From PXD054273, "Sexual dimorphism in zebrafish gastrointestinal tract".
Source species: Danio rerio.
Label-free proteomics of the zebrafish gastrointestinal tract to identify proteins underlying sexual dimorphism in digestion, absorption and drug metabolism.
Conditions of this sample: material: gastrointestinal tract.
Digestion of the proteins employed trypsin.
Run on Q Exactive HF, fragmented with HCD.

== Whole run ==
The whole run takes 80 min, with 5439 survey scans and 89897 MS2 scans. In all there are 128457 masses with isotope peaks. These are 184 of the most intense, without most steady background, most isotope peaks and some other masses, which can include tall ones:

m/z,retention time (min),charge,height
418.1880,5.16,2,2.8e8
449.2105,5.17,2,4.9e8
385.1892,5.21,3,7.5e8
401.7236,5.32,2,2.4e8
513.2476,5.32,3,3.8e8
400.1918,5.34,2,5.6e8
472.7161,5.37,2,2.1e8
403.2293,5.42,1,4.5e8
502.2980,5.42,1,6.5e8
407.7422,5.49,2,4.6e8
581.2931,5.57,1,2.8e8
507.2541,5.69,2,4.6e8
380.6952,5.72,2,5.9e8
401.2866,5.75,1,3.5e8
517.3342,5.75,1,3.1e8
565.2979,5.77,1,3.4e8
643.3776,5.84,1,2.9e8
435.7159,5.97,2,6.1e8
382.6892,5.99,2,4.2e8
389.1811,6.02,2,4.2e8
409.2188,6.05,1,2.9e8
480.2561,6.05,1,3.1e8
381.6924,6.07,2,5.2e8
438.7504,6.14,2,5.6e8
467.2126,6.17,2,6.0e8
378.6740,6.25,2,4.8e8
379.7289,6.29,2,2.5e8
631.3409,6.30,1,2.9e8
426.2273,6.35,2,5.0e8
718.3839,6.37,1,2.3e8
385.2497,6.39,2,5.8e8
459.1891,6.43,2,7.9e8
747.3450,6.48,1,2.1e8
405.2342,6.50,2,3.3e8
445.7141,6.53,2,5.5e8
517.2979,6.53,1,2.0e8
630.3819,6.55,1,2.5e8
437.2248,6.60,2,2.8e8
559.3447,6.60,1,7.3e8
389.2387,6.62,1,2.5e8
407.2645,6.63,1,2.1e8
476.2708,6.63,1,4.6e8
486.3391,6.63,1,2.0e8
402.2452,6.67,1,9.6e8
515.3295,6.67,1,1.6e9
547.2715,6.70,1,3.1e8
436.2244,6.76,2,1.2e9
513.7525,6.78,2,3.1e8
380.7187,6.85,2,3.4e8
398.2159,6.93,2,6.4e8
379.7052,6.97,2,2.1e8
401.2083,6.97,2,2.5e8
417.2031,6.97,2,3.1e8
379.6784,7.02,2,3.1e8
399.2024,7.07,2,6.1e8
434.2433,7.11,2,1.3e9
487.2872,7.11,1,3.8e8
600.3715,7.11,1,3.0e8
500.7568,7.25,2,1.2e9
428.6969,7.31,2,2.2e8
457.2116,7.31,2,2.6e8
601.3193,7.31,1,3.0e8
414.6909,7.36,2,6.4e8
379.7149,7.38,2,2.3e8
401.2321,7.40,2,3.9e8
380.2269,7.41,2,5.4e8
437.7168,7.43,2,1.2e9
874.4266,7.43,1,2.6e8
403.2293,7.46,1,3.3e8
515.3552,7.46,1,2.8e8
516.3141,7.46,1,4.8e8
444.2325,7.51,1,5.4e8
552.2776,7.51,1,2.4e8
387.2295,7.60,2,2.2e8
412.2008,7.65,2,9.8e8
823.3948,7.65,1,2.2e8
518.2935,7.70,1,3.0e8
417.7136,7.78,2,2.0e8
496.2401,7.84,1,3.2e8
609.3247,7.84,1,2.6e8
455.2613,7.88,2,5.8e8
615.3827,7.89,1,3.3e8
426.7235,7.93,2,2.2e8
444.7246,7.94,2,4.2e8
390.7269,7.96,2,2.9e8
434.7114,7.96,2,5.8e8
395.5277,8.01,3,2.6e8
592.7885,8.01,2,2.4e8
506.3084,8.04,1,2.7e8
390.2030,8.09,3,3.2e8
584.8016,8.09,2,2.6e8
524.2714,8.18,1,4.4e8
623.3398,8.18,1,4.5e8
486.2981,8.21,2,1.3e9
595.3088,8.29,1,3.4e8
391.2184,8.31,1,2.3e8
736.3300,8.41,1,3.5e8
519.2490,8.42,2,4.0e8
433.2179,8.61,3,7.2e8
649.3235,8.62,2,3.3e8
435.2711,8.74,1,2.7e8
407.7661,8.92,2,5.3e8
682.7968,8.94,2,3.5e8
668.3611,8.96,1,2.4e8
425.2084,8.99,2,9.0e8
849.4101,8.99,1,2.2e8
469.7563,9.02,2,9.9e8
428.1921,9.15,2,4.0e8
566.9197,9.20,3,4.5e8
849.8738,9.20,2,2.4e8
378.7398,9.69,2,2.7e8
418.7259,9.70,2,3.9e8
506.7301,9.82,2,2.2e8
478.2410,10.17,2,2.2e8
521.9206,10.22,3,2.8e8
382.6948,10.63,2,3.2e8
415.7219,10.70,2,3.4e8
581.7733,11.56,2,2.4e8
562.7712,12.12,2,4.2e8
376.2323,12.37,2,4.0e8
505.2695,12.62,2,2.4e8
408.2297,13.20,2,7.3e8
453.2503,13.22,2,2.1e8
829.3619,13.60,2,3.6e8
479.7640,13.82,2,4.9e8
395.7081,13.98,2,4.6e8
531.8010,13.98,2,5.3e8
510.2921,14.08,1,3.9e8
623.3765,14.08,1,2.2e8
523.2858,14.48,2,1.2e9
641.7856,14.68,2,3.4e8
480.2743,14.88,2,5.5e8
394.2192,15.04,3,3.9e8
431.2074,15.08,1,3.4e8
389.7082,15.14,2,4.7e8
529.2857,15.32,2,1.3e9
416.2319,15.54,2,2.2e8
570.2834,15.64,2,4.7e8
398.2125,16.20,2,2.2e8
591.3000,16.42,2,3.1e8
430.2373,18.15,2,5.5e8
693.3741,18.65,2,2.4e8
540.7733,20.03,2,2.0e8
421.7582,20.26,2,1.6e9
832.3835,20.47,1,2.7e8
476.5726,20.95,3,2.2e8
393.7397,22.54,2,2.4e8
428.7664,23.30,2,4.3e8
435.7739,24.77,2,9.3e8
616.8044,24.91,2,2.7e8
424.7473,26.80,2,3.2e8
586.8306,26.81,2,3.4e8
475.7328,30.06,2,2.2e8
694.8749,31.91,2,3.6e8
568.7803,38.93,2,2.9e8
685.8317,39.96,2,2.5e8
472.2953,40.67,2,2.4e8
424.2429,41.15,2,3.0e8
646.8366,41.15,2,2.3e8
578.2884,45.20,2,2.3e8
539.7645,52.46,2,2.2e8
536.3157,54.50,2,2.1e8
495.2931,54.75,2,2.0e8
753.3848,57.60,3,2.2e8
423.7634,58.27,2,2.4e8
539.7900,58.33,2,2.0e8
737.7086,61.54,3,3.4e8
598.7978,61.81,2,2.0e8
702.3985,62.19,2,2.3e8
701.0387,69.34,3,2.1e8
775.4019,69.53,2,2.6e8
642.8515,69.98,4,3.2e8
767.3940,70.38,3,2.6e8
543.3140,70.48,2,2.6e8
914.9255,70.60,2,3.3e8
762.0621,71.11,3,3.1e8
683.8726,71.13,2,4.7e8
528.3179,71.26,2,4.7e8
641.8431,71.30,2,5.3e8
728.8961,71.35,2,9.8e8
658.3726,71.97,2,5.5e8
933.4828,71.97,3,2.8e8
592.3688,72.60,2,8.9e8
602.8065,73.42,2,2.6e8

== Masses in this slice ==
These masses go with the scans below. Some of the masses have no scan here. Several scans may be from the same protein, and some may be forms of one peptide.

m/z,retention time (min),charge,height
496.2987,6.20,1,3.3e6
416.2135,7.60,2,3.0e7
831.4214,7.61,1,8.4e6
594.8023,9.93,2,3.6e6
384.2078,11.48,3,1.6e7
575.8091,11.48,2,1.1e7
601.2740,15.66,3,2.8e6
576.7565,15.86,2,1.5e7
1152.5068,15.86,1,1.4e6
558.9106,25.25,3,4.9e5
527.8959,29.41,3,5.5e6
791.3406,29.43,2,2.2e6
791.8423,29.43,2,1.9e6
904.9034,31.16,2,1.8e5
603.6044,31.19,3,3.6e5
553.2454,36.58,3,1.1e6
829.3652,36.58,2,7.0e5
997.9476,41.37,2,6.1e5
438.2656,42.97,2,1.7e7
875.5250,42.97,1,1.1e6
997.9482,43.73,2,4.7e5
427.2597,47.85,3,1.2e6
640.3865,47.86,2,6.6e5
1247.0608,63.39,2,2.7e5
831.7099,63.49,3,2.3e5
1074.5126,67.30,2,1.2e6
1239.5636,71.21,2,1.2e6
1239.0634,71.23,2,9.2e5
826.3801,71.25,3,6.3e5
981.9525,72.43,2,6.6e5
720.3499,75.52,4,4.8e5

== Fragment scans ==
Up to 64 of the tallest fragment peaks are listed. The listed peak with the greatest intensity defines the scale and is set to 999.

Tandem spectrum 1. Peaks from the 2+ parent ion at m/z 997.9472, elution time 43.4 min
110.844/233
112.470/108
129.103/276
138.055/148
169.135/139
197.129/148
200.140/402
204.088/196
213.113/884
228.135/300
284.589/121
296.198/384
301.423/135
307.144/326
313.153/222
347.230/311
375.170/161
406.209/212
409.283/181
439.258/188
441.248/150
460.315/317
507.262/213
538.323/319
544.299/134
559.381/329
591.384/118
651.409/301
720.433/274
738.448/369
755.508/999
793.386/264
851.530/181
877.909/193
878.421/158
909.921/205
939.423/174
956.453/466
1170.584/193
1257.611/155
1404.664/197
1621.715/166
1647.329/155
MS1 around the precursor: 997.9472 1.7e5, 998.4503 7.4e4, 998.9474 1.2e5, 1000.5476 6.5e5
Explained peaks: 956.453 is y8, 200.140 is a2, 307.144 is y2, 228.135 is b2, 129.103 is y1-H2O, 793.386 is y7, 507.262 is y4, 406.209 is y3, 1404.664 is y12, 1170.584 is y10, 939.423 is y8-NH3, 375.170 is b3, 1257.611 is y11
Proposed sequence: NIM[Oxidation]SEM[Oxidation]STIYNTATVC[Carbamidomethyl]K (confident)
Source protein: Angiotensin-converting enzyme (ace2, E7F9E5)

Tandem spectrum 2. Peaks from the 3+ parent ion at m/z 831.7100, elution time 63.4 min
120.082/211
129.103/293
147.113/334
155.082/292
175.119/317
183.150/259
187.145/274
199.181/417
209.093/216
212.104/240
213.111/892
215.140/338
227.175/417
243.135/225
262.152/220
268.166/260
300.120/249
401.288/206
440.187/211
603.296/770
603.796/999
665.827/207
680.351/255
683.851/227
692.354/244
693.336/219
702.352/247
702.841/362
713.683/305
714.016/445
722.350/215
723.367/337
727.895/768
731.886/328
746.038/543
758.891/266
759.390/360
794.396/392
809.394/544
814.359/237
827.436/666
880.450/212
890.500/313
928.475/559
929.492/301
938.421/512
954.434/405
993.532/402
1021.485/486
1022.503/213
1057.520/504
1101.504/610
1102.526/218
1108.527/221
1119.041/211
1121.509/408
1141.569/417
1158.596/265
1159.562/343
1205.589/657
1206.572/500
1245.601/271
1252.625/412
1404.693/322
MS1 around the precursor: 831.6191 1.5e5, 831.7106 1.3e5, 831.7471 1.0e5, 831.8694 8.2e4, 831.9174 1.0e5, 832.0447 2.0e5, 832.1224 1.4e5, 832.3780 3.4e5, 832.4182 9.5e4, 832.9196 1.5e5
Explained peaks: 603.796 is y11++ isotope, 603.296 is y11++, 1205.589 is y11, 809.394 is y7, 938.421 is y8, 175.119 is y1, 1108.527 is y10, 262.152 is y2, 722.350 is y6
Proposed sequence: IDDPTDC[Carbamidomethyl]QTLEPGLESIM[Oxidation]AESR (fairly confident)
Source protein: Angiotensin-converting enzyme (ace2, E7F9E5)

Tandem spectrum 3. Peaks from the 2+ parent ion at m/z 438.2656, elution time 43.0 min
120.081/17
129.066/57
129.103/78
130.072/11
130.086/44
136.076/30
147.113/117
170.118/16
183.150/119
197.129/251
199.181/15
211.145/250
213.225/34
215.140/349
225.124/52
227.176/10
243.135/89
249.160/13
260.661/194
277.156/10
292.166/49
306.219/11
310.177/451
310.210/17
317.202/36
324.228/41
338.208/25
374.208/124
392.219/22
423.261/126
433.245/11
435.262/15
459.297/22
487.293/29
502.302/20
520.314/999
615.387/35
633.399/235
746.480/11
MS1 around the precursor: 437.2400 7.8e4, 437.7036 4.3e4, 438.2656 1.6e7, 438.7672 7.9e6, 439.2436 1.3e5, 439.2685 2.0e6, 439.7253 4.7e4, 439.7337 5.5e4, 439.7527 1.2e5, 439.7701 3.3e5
Explained peaks: 520.314 is y4, 310.177 is y2, 215.140 is a2, 211.145 is int LP, 633.399 is y5, 260.661 is y4++, 423.261 is y3, 374.208 is int PLY, 183.150 is int LP-CO, 147.113 is y1, 243.135 is b2, 129.103 is y1-H2O, 225.124 is b2-H2O, 292.166 is y2-H2O, 130.086 is y1-NH3, 324.228 is int ILP, 317.202 is y5++, 136.076 is imm(Y), 487.293 is int LPLY, 338.208 is b3-H2O, 502.302 is y4-H2O, 435.262 is b4-H2O, 199.181 is int IL-CO, 249.160 is int LY-CO, 746.480 is y6, 227.176 is int IL, 277.156 is int LY
Proposed sequence: EILPLYK (confident)
Source protein: Angiotensin-converting enzyme (ace2, E7F9E5)

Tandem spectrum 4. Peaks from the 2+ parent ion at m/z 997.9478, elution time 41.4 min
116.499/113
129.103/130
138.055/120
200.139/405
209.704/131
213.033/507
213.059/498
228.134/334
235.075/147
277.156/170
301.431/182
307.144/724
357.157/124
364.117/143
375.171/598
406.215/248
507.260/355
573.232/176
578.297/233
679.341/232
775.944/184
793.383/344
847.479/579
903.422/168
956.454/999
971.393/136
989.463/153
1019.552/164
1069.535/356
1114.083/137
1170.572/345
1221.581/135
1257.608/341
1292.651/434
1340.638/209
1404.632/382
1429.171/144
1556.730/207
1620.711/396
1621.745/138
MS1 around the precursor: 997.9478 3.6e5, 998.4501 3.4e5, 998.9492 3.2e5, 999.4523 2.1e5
The same precursor as scan 1, but 2 min earlier. Recurring here: scan 1's b3, y2, y3, y4, y7, y8, y10 and y11.
Explained peaks: 956.454 is y8, 307.144 is y2, 375.171 is b3, 200.139 is a2, 1620.711 is y14, 1404.632 is y12, 1069.535 is y9, 507.260 is y4, 1170.572 is y10, 793.383 is y7, 1257.608 is y11, 228.134 is b2, 406.215 is y3, 578.297 is y5, 679.341 is y6, 1556.730 is y14-CH4SO, 573.232 is b5-H2O, 277.156 is int IY, 235.075 is int M[Oxidation]S, 364.117 is int M[Oxidation]SE, 129.103 is y1-H2O, 357.157 is b3-H2O
Proposed sequence: NIM[Oxidation]SEM[Oxidation]STIYNTATVC[Carbamidomethyl]K (confident)
Source protein: Angiotensin-converting enzyme (ace2, E7F9E5)

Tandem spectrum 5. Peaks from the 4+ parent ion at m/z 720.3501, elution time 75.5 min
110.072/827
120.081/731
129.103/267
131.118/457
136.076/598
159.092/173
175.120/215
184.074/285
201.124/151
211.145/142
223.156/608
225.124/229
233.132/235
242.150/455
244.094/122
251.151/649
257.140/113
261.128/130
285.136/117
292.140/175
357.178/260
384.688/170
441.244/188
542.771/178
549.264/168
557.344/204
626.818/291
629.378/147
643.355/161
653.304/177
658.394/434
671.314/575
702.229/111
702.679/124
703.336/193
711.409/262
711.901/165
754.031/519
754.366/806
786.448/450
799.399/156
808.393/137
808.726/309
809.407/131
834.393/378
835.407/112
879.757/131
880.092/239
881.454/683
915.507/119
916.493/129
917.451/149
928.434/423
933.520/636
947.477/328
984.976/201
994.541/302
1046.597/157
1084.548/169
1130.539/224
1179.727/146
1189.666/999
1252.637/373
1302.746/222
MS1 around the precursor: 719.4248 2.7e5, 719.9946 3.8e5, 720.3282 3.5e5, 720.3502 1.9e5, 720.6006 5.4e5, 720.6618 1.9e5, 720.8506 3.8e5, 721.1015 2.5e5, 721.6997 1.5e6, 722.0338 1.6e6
Explained peaks: 110.072 is imm(H), 754.366 is y13-H2O++, 136.076 is imm(Y), 754.031 is y21+++, 242.150 is b2, 928.434 is y17++, 834.393 is y7, 1252.637 is y11, 947.477 is y8, 808.726 is y22+++ isotope, 626.818 is y11++, 357.178 is b3, 880.092 is y24+++ isotope, 225.124 is b2-NH3, 1130.539 is y21++, 175.120 is y1, 984.976 is y18++, 542.771 is y9++, 292.140 is int PGH, 159.092 is imm(W), 1084.548 is y9, 549.264 is y4, 808.393 is y22+++, 879.757 is y24+++, 702.679 is y19+++
Proposed sequence: LQDVYPGHIGSDAC[Carbamidomethyl]LPAHLLGDMWGR (confident)
Source protein: Angiotensin-converting enzyme (ace2, E7F9E5)

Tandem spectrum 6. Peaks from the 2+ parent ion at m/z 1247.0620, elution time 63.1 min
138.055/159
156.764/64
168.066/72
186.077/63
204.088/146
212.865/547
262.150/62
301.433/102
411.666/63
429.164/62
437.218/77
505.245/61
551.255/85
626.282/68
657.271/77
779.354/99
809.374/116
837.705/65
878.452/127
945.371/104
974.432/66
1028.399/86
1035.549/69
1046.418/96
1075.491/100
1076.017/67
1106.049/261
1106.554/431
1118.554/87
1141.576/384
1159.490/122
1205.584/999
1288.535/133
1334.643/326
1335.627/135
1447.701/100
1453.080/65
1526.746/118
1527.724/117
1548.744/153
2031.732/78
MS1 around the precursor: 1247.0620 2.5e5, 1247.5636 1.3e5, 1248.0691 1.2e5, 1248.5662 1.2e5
Explained peaks: 1205.584 is y11, 1141.576 is y11-CH4SO, 1334.643 is y12, 1548.744 is y14, 1288.535 is b11, 1159.490 is b10, 809.374 is y7, 945.371 is b8, 1447.701 is y13, 1075.491 is y19++, 1046.418 is b9, 1028.399 is b9-H2O, 657.271 is b6, 429.164 is int DDPT, 262.150 is y2
Proposed sequence: IDDPTDC[Carbamidomethyl]QTLEPGLESIM[Oxidation]AESR (fairly confident)
Source protein: Angiotensin-converting enzyme (ace2, E7F9E5)

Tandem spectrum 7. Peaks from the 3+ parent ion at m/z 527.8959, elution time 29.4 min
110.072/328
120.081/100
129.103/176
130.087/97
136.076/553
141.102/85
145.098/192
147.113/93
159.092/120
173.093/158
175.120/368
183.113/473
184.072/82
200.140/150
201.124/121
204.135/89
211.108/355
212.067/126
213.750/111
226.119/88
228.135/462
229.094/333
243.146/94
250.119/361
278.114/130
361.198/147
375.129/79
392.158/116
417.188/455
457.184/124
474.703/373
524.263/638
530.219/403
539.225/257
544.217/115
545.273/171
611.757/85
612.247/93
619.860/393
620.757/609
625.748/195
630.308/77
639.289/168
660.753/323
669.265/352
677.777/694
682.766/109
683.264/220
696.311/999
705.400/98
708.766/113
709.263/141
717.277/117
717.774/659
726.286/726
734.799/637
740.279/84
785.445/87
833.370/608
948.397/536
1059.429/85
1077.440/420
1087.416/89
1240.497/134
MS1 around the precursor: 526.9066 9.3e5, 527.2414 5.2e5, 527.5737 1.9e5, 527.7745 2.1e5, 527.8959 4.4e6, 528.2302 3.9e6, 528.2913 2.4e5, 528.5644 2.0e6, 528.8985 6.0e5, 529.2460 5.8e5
Explained peaks: 696.311 is y5, 726.286 is y11-NH3++, 677.777 is y10++, 524.263 is y3, 734.799 is y11++, 620.757 is y9++, 833.370 is y6, 136.076 is imm(Y), 948.397 is y7, 228.135 is b2, 417.188 is y6++, 1077.440 is y8, 530.219 is y8-H2O++, 474.703 is y7++, 175.120 is y1, 250.119 is int NY-CO, 211.108 is b2-NH3, 669.265 is y10-NH3++, 229.094 is int NN, 110.072 is imm(H), 539.225 is y8++, 639.289 is y4, 200.140 is a2, 361.198 is y2, 1240.497 is y9, 278.114 is int NY, 159.092 is imm(W), 392.158 is int NNY, 612.247 is y9-NH3++, 1059.429 is y8-H2O
Proposed sequence: LNNYEDHGDYWR (confident)
Source protein: Angiotensin-converting enzyme (ace2, E7F9E5)

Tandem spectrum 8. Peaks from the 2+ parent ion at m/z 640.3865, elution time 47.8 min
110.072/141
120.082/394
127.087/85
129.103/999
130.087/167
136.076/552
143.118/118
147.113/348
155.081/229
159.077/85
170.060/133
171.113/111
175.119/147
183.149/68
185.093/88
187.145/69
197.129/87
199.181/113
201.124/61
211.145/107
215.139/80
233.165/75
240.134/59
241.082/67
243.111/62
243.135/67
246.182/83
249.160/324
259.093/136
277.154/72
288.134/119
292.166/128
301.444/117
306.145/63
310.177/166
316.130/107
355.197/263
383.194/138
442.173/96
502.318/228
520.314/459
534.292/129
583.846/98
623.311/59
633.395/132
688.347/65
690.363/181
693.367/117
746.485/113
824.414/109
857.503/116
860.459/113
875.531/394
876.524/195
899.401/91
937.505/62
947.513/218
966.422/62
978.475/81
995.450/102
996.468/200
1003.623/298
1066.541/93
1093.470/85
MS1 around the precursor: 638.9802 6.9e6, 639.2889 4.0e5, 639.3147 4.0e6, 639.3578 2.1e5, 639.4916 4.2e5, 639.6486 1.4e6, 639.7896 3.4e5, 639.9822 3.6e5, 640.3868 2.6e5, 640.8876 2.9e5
Against scan 3, the neutral mass is about 404.24 Da heavier. The peaks in common include scan 3's y1, y2, y4, y5 and y6.
Explained peaks: 129.103 is y1-H2O, 136.076 is imm(Y), 520.314 is y4, 875.531 is y7, 147.113 is y1, 249.160 is a2, 1003.623 is y8, 502.318 is y8++, 130.087 is y1-NH3, 310.177 is y2, 633.395 is y5, 534.292 is b4, 292.166 is y2-H2O, 857.503 is b7, 746.485 is y6, 583.846 is y9++, 277.154 is b2
Proposed sequence: IYKEILPLYK (confident)
Source protein: Angiotensin-converting enzyme (ace2, E7F9E5)

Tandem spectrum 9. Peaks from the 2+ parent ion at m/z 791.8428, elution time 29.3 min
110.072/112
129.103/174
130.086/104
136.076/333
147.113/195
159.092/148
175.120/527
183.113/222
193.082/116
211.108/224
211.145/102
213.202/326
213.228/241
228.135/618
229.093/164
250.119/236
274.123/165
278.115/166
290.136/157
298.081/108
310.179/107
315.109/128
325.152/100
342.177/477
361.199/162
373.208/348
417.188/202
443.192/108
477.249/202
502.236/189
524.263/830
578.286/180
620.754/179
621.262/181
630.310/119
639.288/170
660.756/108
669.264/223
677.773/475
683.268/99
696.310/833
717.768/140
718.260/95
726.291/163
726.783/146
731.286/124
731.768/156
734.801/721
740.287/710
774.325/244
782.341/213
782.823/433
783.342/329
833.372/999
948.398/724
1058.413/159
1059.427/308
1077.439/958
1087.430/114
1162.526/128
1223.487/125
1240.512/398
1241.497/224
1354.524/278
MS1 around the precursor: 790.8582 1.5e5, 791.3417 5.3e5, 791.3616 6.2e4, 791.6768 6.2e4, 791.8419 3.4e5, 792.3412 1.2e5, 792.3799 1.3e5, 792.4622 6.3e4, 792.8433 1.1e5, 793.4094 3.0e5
Explained peaks: 833.372 is y6, 1077.439 is y8, 696.310 is y5, 524.263 is y3, 948.398 is y7, 734.801 is y11++, 228.135 is b2, 175.120 is y1, 342.177 is b3, 677.773 is y10++, 782.823 is parent-NH3++, 1240.512 is y9, 136.076 is imm(Y), 1059.427 is y8-H2O, 250.119 is int NY-CO, 211.108 is b2-NH3, 669.264 is y10-NH3++, 782.341 is parent-H2O++, 417.188 is y6++, 620.754 is y9++, 639.288 is y4, 278.115 is int NY, 229.093 is int NN, 726.291 is y11-NH3++, 361.199 is y2, 1058.413 is b9, 159.092 is imm(W), 1223.487 is y9-NH3, 110.072 is imm(H), 325.152 is b3-NH3
Proposed sequence: LNNYEDHGDYWR via the M+1 peak (confident)
Source protein: Angiotensin-converting enzyme (ace2, E7F9E5)

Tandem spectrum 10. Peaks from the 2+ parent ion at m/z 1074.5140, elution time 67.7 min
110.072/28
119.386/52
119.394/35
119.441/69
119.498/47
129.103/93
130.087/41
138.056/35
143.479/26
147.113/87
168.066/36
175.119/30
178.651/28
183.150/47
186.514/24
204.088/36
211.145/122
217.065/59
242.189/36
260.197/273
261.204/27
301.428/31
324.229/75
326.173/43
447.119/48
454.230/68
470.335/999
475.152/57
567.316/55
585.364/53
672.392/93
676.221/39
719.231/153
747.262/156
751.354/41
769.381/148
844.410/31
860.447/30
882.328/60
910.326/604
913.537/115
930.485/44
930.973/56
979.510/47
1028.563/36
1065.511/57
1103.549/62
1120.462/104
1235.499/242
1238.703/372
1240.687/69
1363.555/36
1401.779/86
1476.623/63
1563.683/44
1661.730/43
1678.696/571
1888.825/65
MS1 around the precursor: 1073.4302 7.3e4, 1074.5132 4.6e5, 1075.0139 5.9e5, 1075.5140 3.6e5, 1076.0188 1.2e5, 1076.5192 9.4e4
Explained peaks: 470.335 is y4, 910.326 is b8, 1678.696 is b15, 1238.703 is y11, 260.197 is y2, 1235.499 is b11, 747.262 is b7, 211.145 is int PI, 913.537 is y8, 1120.462 is b10, 129.103 is y1-H2O, 672.392 is y6, 147.113 is y1, 1401.779 is y12, 324.229 is int PII, 454.230 is int PIDQ, 1888.825 is b17, 1476.623 is b13, 882.328 is a8, 217.065 is b2, 1065.511 is parent-H2O++, 475.152 is b4, 567.316 is int PIDQI, 585.364 is y5, 183.150 is int PI-CO, 1563.683 is b14, 326.173 is int PID, 130.087 is y1-NH3, 676.221 is b6, 1363.555 is b12, 242.189 is y2-H2O, 1028.563 is y9
Proposed sequence: M[Oxidation]S[Dehydrated]EESNAYPIDQISDPIIK (tentative); or M[Oxidation]SE[Dehydrated]ESNAYPIDQISDPIIK (doubtful); or M[Oxidation]SEE[Dehydrated]SNAYPIDQISDPIIK (doubtful)
Same sequence; the site is what is uncertain.
Source protein: Angiotensin-converting enzyme (ace2, E7F9E5)

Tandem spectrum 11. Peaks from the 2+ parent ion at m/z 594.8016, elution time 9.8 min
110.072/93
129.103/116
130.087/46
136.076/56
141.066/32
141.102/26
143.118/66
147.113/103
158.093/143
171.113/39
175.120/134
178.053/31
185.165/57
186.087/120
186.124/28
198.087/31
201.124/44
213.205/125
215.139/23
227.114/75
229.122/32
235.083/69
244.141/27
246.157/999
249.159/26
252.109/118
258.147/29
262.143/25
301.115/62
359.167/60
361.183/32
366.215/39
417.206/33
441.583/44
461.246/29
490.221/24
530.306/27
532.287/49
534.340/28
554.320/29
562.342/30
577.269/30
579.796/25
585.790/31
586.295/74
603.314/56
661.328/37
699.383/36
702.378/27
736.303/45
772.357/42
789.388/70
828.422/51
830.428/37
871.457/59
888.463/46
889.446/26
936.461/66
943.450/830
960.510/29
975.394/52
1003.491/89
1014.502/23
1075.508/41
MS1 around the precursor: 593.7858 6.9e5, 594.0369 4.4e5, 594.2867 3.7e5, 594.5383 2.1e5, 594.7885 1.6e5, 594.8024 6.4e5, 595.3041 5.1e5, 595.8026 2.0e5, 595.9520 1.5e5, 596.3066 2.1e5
Explained peaks: 246.157 is y2, 943.450 is b8, 158.093 is y1-NH3, 175.120 is y1, 227.114 is b2-NH3, 586.295 is b5, 359.167 is b3, 603.314 is y5, 828.422 is b7, 830.428 is y7, 699.383 is b6, 361.183 is y3, 585.790 is parent-H2O++, 244.141 is b2, 702.378 is y6, 490.221 is y4, 1014.502 is b9
Proposed sequence: SRDQVIEDAR (confident)
Source protein: Angiotensin-converting enzyme (ace2, E7F9E5)

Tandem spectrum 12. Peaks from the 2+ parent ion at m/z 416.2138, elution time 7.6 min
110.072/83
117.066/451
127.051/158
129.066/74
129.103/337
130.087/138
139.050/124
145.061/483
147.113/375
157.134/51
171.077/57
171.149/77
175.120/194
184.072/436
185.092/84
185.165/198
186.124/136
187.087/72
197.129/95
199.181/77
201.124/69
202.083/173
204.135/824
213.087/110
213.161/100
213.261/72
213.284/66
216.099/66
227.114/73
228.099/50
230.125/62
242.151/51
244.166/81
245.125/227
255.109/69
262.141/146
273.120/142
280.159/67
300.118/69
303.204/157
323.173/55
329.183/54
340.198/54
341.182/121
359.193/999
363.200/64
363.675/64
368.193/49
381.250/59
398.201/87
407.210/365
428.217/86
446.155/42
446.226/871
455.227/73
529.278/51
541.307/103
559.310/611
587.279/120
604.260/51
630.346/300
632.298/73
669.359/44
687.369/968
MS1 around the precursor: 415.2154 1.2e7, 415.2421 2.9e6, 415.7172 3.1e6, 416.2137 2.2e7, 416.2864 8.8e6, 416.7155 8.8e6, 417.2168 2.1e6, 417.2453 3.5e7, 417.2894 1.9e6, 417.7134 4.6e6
Explained peaks: 359.193 is y3, 687.369 is y7, 446.226 is y4, 559.310 is y5, 145.061 is b2, 117.066 is a2, 184.072 is b3-H2O, 147.113 is y1, 407.210 is parent-H2O++, 129.103 is y1-H2O, 630.346 is y6, 245.125 is a4, 202.083 is b3, 127.051 is b2-H2O, 262.141 is y2, 273.120 is b4, 130.087 is y1-NH3, 341.182 is y3-H2O, 213.087 is int PD, 428.217 is y4-H2O, 185.092 is int SP, 129.066 is int GA, 455.227 is b6-H2O, 300.118 is int SPD, 201.124 is int LS, 255.109 is b4-H2O, 280.159 is y5++, 216.099 is int SGA, 329.183 is int SGAL, 242.151 is int GAL, 368.193 is b5-H2O, 669.359 is y7-H2O
Proposed sequence: GSGALSPDK (confident)
Source protein: Angiotensin-converting enzyme (ace2, E7F9E5)

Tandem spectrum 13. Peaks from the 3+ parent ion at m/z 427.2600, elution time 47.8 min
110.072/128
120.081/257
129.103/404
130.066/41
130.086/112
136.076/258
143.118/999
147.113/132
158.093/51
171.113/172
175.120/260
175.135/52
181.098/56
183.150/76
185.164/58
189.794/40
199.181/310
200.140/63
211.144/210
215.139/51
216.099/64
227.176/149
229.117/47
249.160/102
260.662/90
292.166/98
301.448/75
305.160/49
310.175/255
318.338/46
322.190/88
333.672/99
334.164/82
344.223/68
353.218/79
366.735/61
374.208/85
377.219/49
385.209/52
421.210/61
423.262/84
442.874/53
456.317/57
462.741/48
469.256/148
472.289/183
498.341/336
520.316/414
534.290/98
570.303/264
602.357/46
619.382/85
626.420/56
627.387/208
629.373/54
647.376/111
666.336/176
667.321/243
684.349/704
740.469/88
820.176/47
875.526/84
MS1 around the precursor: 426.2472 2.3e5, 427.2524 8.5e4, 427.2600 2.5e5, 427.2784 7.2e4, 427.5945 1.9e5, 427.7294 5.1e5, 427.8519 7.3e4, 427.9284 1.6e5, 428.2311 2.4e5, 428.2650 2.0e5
Same neutral mass as scan 8, at another charge and at about the same time. The peaks in common include scan 8's b4, y1, y2, y4 and y7.
Explained peaks: 520.316 is y4, 129.103 is y1-H2O, 136.076 is imm(Y), 310.175 is y2, 147.113 is y1, 130.086 is y1-NH3, 647.376 is b5, 249.160 is a2, 534.290 is b4, 292.166 is y2-H2O, 260.662 is y4++, 619.382 is a5, 875.526 is y7, 423.262 is y3, 629.373 is b5-H2O
Proposed sequence: IYKEILPLYK (confident)
Source protein: Angiotensin-converting enzyme (ace2, E7F9E5)

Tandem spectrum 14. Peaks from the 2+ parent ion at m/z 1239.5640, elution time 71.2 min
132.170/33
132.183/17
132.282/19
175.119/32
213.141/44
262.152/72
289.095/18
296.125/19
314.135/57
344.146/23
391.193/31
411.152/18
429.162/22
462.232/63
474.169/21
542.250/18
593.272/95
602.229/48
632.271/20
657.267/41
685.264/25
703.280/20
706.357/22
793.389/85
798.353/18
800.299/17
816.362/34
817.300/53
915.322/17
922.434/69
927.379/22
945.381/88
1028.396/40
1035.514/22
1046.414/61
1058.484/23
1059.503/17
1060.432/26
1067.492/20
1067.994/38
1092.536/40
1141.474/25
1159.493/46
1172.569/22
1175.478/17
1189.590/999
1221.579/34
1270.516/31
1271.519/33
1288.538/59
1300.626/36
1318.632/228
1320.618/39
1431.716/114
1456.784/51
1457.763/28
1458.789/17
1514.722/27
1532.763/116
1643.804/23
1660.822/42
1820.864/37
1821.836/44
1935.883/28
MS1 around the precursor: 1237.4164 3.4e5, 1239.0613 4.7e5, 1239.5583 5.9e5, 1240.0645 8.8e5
Explained peaks: 1189.590 is y11, 1318.632 is y12, 1532.763 is y14, 1431.716 is y13, 593.272 is y5, 793.389 is y7, 262.152 is y2, 922.434 is y8, 462.232 is y4, 1046.414 is b9, 1288.538 is b11, 314.135 is int DPT, 817.300 is b7, 602.229 is int PTDC[Carbamidomethyl]Q, 1159.493 is b10, 1660.822 is y15, 657.267 is b6, 1028.396 is b9-H2O, 1092.536 is y10, 1067.994 is y19++ isotope, 1820.864 is y16, 1300.626 is y12-H2O, 1271.519 is b11-NH3, 175.119 is y1, 391.193 is y3, 1270.516 is b11-H2O, 1935.883 is y17, 1141.474 is b10-H2O, 1058.484 is y19-H2O++, 1643.804 is y15-NH3, 344.146 is b3, 429.162 is int DDPT, 1035.514 is y9, 1172.569 is y11-NH3, 706.357 is y6, 474.169 is int PTDC[Carbamidomethyl], 1067.492 is y19++, 296.125 is int DPT-H2O, 542.250 is b5, 289.095 is int C[Carbamidomethyl]Q
Proposed sequence: IDDPTDC[Carbamidomethyl]QTLEPGLESIMAESR via the M+1 peak (confident)
Source protein: Angiotensin-converting enzyme (ace2, E7F9E5)

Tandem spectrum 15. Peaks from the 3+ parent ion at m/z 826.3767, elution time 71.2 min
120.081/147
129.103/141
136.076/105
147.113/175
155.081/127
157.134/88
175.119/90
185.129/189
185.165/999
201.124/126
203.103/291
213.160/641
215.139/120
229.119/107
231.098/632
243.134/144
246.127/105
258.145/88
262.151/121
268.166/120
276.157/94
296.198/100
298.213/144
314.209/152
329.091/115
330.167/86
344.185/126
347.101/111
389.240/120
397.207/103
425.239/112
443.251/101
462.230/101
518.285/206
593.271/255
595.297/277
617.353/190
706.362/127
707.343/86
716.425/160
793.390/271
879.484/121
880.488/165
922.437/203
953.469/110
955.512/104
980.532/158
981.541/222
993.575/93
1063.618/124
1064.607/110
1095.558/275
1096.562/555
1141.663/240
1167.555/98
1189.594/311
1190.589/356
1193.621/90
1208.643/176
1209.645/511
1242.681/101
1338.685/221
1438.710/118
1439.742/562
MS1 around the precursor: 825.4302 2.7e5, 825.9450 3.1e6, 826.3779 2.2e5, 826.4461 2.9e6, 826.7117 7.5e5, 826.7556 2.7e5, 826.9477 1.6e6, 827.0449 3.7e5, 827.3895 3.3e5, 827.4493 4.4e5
Relative to scan 2, the neutral mass is about 16.00 Da lighter. Recurring here: that scan's y1 and y2. Moved by the same mass, divided by the ion's charge: scan 2's y6 to 706.362, y7 to 793.390, y8 to 922.437, y11 to 1189.594, y11++ to 595.297.
Explained peaks: 1190.589 is y11 isotope, 1189.594 is y11, 595.297 is y11++, 793.390 is y7, 593.271 is y5, 922.437 is y8, 706.362 is y6, 201.124 is a2, 262.151 is y2, 229.119 is b2, 462.230 is y4, 175.119 is y1
Proposed sequence: IDDPTDC[Carbamidomethyl]QTLEPGLESIMAESR (fairly confident)
Source protein: Angiotensin-converting enzyme (ace2, E7F9E5)
Probably co-isolated: LVTELDTYVVEIEK, charge 2, m/z 825.94; its peaks: 147.113 is y1, 213.160 is b2, 276.157 is y2, 314.209 is b3, 389.240 is y3, 443.251 is b4, 518.285 is y4, 617.353 is y5, 716.425 is y6, 879.484 is y7, 980.532 is y8, 1095.558 is y9, 1208.643 is y10

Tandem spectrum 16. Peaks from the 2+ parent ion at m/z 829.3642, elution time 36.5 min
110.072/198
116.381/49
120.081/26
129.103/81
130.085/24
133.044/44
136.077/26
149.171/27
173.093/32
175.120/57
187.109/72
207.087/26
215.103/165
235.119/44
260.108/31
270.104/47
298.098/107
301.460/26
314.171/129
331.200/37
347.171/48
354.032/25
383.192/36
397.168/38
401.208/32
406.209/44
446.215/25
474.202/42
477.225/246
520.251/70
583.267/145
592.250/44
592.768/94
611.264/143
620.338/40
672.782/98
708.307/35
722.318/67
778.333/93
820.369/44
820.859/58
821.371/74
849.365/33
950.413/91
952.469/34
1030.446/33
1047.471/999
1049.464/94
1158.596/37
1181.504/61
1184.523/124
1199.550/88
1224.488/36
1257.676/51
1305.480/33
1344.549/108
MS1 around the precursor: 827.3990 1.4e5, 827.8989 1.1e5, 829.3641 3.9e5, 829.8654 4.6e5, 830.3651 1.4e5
Explained peaks: 1047.471 is y9, 477.225 is y4, 110.072 is imm(H), 215.103 is b2, 583.267 is a5, 611.264 is b5, 314.171 is b3, 1184.523 is y10, 1344.549 is y11, 298.098 is int C[Carbamidomethyl]H, 672.782 is y11++, 592.768 is y10++, 778.333 is y6, 950.413 is y8, 187.109 is a2, 722.318 is y12++, 1181.504 is b10, 820.859 is parent-NH3++, 175.120 is y1, 270.104 is int C[Carbamidomethyl]H-CO, 133.044 is imm(C(cam)), 235.119 is int HP, 820.369 is parent-H2O++, 592.250 is y5, 474.202 is b4, 397.168 is int VC[Carbamidomethyl]H, 708.307 is b6, 1030.446 is y9-NH3, 849.365 is y7, 173.093 is int TA, 260.108 is int VC[Carbamidomethyl]
Proposed sequence: DVVC[Carbamidomethyl]HPTAWDMGNR (confident)
Source protein: Angiotensin-converting enzyme (ace2, E7F9E5)

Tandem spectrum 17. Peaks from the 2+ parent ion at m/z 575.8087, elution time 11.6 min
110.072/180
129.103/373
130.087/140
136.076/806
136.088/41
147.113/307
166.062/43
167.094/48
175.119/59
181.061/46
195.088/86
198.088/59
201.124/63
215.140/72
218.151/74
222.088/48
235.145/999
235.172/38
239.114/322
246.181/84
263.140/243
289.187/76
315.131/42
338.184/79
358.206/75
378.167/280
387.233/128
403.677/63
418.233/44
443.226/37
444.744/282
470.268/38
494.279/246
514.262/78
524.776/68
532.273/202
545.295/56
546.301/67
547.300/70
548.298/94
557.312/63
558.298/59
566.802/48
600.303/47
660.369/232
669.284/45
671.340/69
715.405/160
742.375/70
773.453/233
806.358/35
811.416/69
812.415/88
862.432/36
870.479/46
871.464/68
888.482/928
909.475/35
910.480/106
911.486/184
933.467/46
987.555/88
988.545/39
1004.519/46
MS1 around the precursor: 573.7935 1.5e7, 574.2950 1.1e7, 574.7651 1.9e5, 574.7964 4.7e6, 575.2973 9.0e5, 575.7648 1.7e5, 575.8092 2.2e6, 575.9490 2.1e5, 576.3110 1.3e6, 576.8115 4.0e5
Explained peaks: 235.145 is a2, 888.482 is y8, 136.076 is imm(Y), 129.103 is y1-H2O, 147.113 is y1, 444.744 is y8++, 378.167 is b3, 494.279 is y9++, 263.140 is b2, 773.453 is y7, 660.369 is y6, 532.273 is y5, 130.087 is y1-NH3, 387.233 is y7++, 987.555 is y9, 514.262 is y5-H2O, 289.187 is y3, 218.151 is y2, 871.464 is y8-NH3, 201.124 is y2-NH3, 566.802 is parent-H2O++, 870.479 is y8-H2O, 933.467 is b8, 1004.519 is b9, 418.233 is y4, 315.131 is int NEA, 443.226 is int KNEA, 862.432 is b7
Proposed sequence: YVDLKNEAAK (confident)
Source protein: Angiotensin-converting enzyme (ace2, E7F9E5)

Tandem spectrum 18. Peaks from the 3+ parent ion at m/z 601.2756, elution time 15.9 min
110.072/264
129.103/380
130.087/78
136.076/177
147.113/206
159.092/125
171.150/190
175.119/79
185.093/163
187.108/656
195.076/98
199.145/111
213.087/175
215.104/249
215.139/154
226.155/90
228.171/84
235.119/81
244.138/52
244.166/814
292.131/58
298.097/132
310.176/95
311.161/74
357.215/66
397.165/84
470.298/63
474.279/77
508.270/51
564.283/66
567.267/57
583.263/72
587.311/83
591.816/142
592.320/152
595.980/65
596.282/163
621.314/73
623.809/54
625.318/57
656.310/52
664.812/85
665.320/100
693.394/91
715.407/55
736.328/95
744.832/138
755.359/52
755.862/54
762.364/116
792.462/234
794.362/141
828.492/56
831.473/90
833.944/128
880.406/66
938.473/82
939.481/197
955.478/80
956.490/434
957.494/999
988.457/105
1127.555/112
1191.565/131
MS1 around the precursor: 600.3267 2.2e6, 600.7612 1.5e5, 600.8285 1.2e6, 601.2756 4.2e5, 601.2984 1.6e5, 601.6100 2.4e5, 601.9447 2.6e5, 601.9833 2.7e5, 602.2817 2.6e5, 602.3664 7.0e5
Against scan 16, the neutral mass is about 144.09 Da heavier. Shared peaks include scan 16's b2. Moved by the same mass, divided by the ion's charge: scan 16's y4 to 621.314 (y5 here), y9 to 1191.565 (y10 here), y10++ to 664.812 (y11++ here), y11++ to 744.832 (y12++ here), y12++ to 794.362 (y13++ here).
Explained peaks: 187.108 is a2, 129.103 is y1-H2O, 110.072 is imm(H), 215.104 is b2, 147.113 is y1, 596.282 is y10++, 794.362 is y13++, 744.832 is y12++, 1191.565 is y10, 159.092 is imm(W), 762.364 is y13-CH4SO++, 1127.555 is y10-CH4SO, 665.320 is y11++ isotope, 664.812 is y11++, 397.165 is int VC[Carbamidomethyl]H, 130.087 is y1-NH3, 474.279 is y4, 311.161 is y5++, 621.314 is y5, 564.283 is y10-CH4SO++, 880.406 is b8
Proposed sequence: DVVC[Carbamidomethyl]HPTAWDM[Oxidation]GNRK (confident)
Source protein: Angiotensin-converting enzyme (ace2, E7F9E5)

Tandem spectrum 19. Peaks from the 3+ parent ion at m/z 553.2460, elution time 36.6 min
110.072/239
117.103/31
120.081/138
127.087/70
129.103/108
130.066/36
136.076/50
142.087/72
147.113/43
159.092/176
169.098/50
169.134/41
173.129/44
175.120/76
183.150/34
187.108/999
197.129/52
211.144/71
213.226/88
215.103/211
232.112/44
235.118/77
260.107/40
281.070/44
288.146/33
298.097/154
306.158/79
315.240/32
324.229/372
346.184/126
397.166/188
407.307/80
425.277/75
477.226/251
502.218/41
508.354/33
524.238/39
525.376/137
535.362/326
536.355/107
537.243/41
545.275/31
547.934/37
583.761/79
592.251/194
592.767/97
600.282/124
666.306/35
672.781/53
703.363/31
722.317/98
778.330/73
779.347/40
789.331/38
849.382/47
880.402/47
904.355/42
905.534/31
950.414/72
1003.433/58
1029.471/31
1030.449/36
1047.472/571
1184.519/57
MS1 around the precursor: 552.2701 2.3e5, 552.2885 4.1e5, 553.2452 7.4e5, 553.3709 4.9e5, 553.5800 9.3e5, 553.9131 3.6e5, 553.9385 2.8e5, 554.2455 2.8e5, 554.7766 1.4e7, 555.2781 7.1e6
The same neutral mass as scan 16, at another charge and at about the same time. Shared peaks include scan 16's y5, y6, y8, y9, y10, y10++, y11++ and y12++.
Explained peaks: 187.108 is a2, 1047.472 is y9, 477.226 is y4, 110.072 is imm(H), 215.103 is b2, 592.251 is y5, 397.166 is int VC[Carbamidomethyl]H, 159.092 is imm(W), 298.097 is int C[Carbamidomethyl]H, 346.184 is y3, 722.317 is y12++, 592.767 is y10++, 583.761 is y10-H2O++, 235.118 is int HP, 175.120 is y1, 778.330 is y6, 950.414 is y8, 1184.519 is y10, 672.781 is y11++, 880.402 is b8, 232.112 is int VC[Carbamidomethyl]-CO, 260.107 is int VC[Carbamidomethyl], 524.238 is y9++, 1030.449 is y9-NH3, 1029.471 is y9-H2O
Proposed sequence: DVVC[Carbamidomethyl]HPTAWDMGNR (confident)
Source protein: Angiotensin-converting enzyme (ace2, E7F9E5)

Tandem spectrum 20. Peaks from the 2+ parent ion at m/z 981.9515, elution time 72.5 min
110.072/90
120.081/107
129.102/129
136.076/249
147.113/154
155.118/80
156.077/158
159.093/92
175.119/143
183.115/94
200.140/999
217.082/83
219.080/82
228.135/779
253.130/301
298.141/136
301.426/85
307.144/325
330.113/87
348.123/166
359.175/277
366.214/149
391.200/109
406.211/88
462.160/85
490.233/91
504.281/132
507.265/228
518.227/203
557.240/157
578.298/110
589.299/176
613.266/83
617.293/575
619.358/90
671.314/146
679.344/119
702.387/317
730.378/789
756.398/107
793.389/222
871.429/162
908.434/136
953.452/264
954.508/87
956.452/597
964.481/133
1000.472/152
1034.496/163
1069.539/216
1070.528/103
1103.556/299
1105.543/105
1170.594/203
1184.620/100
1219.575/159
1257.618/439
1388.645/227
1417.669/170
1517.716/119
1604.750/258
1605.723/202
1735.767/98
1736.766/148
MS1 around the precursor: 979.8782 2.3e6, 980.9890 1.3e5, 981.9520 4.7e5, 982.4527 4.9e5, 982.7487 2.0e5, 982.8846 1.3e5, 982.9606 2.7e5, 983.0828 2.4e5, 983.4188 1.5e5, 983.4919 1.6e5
Against scan 1, the neutral mass is about 31.99 Da lighter. Recurring here: scan 1's b2, y2, y3, y4, y7, y8, y10 and y11.
Explained peaks: 200.140 is a2, 228.135 is b2, 956.452 is y8, 1257.618 is y11, 307.144 is y2, 359.175 is b3, 1604.750 is y14, 136.076 is imm(Y), 507.265 is y4, 1388.645 is y12, 793.389 is y7, 1069.539 is y9, 1170.594 is y10, 348.123 is int MSE, 557.240 is b5-H2O, 147.113 is y1, 1736.766 is y15 isotope, 129.102 is y1-H2O, 1517.716 is y13, 679.344 is y6, 578.298 is y5, 391.200 is int IYN, 1735.767 is y15, 490.233 is y4-NH3, 406.211 is y3, 330.113 is int MSE-H2O, 217.082 is int SE, 219.080 is int MS
Proposed sequence: NIMSEMSTIYNTATVC[Carbamidomethyl]K (confident)
Source protein: Angiotensin-converting enzyme (ace2, E7F9E5)

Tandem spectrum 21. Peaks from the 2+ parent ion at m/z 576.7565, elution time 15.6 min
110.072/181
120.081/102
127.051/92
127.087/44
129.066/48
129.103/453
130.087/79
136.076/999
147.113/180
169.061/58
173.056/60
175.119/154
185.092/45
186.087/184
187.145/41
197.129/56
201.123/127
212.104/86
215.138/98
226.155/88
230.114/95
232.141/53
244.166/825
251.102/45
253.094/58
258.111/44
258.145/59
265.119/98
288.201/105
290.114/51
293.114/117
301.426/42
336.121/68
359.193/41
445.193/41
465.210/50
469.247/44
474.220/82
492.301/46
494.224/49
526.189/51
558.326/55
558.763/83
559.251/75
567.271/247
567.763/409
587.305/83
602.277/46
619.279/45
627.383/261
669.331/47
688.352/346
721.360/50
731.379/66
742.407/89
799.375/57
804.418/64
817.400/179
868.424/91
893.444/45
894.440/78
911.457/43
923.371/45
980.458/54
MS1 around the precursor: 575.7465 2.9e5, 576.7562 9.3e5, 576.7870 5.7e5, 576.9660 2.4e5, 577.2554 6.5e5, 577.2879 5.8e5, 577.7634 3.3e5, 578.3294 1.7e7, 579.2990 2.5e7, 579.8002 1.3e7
Explained peaks: 136.076 is imm(Y), 244.166 is y2, 129.103 is y1-H2O, 688.352 is y6, 147.113 is y1, 817.400 is y7, 226.155 is y2-H2O, 587.305 is y5, 474.220 is y4, 130.087 is y1-NH3, 336.121 is b3, 173.056 is b2, 980.458 is y8, 359.193 is y3, 445.193 is int TIDD
Proposed sequence: GDYETIDDPK (confident)
Source protein: Angiotensin-converting enzyme (ace2, E7F9E5)

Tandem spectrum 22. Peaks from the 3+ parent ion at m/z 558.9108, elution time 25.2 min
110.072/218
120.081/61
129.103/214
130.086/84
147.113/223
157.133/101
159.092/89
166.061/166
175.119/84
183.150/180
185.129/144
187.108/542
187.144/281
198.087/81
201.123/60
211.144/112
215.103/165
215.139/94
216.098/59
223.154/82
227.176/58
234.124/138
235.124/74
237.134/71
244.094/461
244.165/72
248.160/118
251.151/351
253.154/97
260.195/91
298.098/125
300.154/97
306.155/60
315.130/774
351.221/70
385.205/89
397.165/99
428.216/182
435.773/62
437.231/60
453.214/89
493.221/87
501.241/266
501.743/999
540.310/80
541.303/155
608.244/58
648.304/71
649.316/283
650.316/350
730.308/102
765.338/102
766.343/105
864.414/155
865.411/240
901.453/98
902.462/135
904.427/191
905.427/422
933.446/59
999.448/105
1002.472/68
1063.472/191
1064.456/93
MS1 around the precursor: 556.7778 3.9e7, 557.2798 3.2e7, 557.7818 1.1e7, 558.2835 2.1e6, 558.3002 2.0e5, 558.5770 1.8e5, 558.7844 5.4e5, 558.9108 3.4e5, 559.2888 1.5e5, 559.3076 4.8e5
Explained peaks: 187.108 is a2, 110.072 is imm(H), 1063.472 is y9, 215.103 is b2, 730.308 is y12++, 159.092 is imm(W), 493.221 is y4, 175.119 is y1, 608.244 is y5
Proposed sequence: DVVC[Carbamidomethyl]HPTAWDM[Oxidation]GNR via the M+1 peak (tentative)
Source protein: Angiotensin-converting enzyme (ace2, E7F9E5), if the peptide is right

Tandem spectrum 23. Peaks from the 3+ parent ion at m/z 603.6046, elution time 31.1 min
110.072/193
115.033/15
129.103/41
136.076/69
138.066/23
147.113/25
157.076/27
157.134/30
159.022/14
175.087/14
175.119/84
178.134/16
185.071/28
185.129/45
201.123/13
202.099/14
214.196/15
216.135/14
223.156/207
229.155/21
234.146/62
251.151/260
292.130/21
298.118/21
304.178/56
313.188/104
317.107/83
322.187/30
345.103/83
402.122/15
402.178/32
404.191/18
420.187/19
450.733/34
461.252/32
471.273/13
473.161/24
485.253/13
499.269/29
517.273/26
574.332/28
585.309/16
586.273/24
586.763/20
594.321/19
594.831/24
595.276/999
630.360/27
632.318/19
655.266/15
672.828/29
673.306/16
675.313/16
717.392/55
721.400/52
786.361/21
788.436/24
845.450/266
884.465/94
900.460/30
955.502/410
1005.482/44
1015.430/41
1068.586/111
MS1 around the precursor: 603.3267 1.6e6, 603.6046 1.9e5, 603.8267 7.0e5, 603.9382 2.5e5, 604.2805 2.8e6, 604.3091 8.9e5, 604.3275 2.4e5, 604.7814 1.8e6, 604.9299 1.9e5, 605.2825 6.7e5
Explained peaks: 175.119 is y1, 136.076 is imm(Y), 450.733 is y7++, 900.460 is y7, 672.828 is y11++, 675.313 is y5
Proposed sequence: GDYETIDDPKYSYSR (fairly confident)
Source protein: Angiotensin-converting enzyme (ace2, E7F9E5)
Probably co-isolated: HLAYFIGTQR, charge 2, m/z 603.32; its peaks: 251.151 is b2, 322.187 is b3, 461.252 is y4, 485.253 is b4, 574.332 is y5, 632.318 is b5, 721.400 is y6, 884.465 is y7, 955.502 is y8, 1068.586 is y9

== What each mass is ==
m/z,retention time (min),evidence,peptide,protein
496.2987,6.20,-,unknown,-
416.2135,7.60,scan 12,GSGALSPDK,ace2
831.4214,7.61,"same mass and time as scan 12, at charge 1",GSGALSPDK,ace2
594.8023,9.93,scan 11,SRDQVIEDAR,ace2
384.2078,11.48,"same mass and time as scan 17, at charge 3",YVDLKNEAAK,ace2
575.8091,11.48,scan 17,YVDLKNEAAK,ace2
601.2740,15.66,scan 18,DVVC[Carbamidomethyl]HPTAWDM[Oxidation]GNRK,ace2
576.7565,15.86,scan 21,GDYETIDDPK,ace2
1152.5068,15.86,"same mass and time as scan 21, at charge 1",GDYETIDDPK,ace2
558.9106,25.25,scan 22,DVVC[Carbamidomethyl]HPTAWDM[Oxidation]GNR via the M+1 peak (only a guess),"ace2, if the peptide is right"
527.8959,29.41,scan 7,LNNYEDHGDYWR,ace2
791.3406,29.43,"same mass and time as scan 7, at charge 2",LNNYEDHGDYWR,ace2
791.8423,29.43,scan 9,LNNYEDHGDYWR via the M+1 peak,ace2
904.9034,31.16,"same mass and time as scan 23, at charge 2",GDYETIDDPKYSYSR,ace2
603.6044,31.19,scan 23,GDYETIDDPKYSYSR,ace2
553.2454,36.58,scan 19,DVVC[Carbamidomethyl]HPTAWDMGNR,ace2
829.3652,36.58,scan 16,DVVC[Carbamidomethyl]HPTAWDMGNR,ace2
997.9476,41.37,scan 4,NIM[Oxidation]SEM[Oxidation]STIYNTATVC[Carbamidomethyl]K,ace2
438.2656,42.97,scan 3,EILPLYK,ace2
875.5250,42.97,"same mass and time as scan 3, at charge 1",EILPLYK,ace2
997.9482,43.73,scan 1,NIM[Oxidation]SEM[Oxidation]STIYNTATVC[Carbamidomethyl]K,ace2
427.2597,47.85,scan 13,IYKEILPLYK,ace2
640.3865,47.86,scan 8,IYKEILPLYK,ace2
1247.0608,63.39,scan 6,IDDPTDC[Carbamidomethyl]QTLEPGLESIM[Oxidation]AESR,ace2
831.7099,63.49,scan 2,IDDPTDC[Carbamidomethyl]QTLEPGLESIM[Oxidation]AESR,ace2
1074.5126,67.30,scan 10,M[Oxidation]S[Dehydrated]EESNAYPIDQISDPIIK (site uncertain),ace2
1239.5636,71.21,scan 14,IDDPTDC[Carbamidomethyl]QTLEPGLESIMAESR via the M+1 peak,ace2
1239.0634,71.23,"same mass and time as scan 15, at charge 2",IDDPTDC[Carbamidomethyl]QTLEPGLESIMAESR,ace2
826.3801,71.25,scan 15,IDDPTDC[Carbamidomethyl]QTLEPGLESIMAESR,ace2
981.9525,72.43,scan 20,NIMSEMSTIYNTATVC[Carbamidomethyl]K,ace2
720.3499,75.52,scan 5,LQDVYPGHIGSDAC[Carbamidomethyl]LPAHLLGDMWGR,ace2

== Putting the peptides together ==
- Scans 1, 2, 3, 4, 5, 6, 7, 8, 9, 10, 11, 12, 13, 14, 15, 16, 17, 18, 19, 20, 21 and 23: 14 peptides of Angiotensin-converting enzyme (ace2, E7F9E5). These scans cover residues 75-93, 103-111, 117-155, 182-226, 228-237, 247-272 and 339-353 of its 818 residues. Scan 22 may belong here too.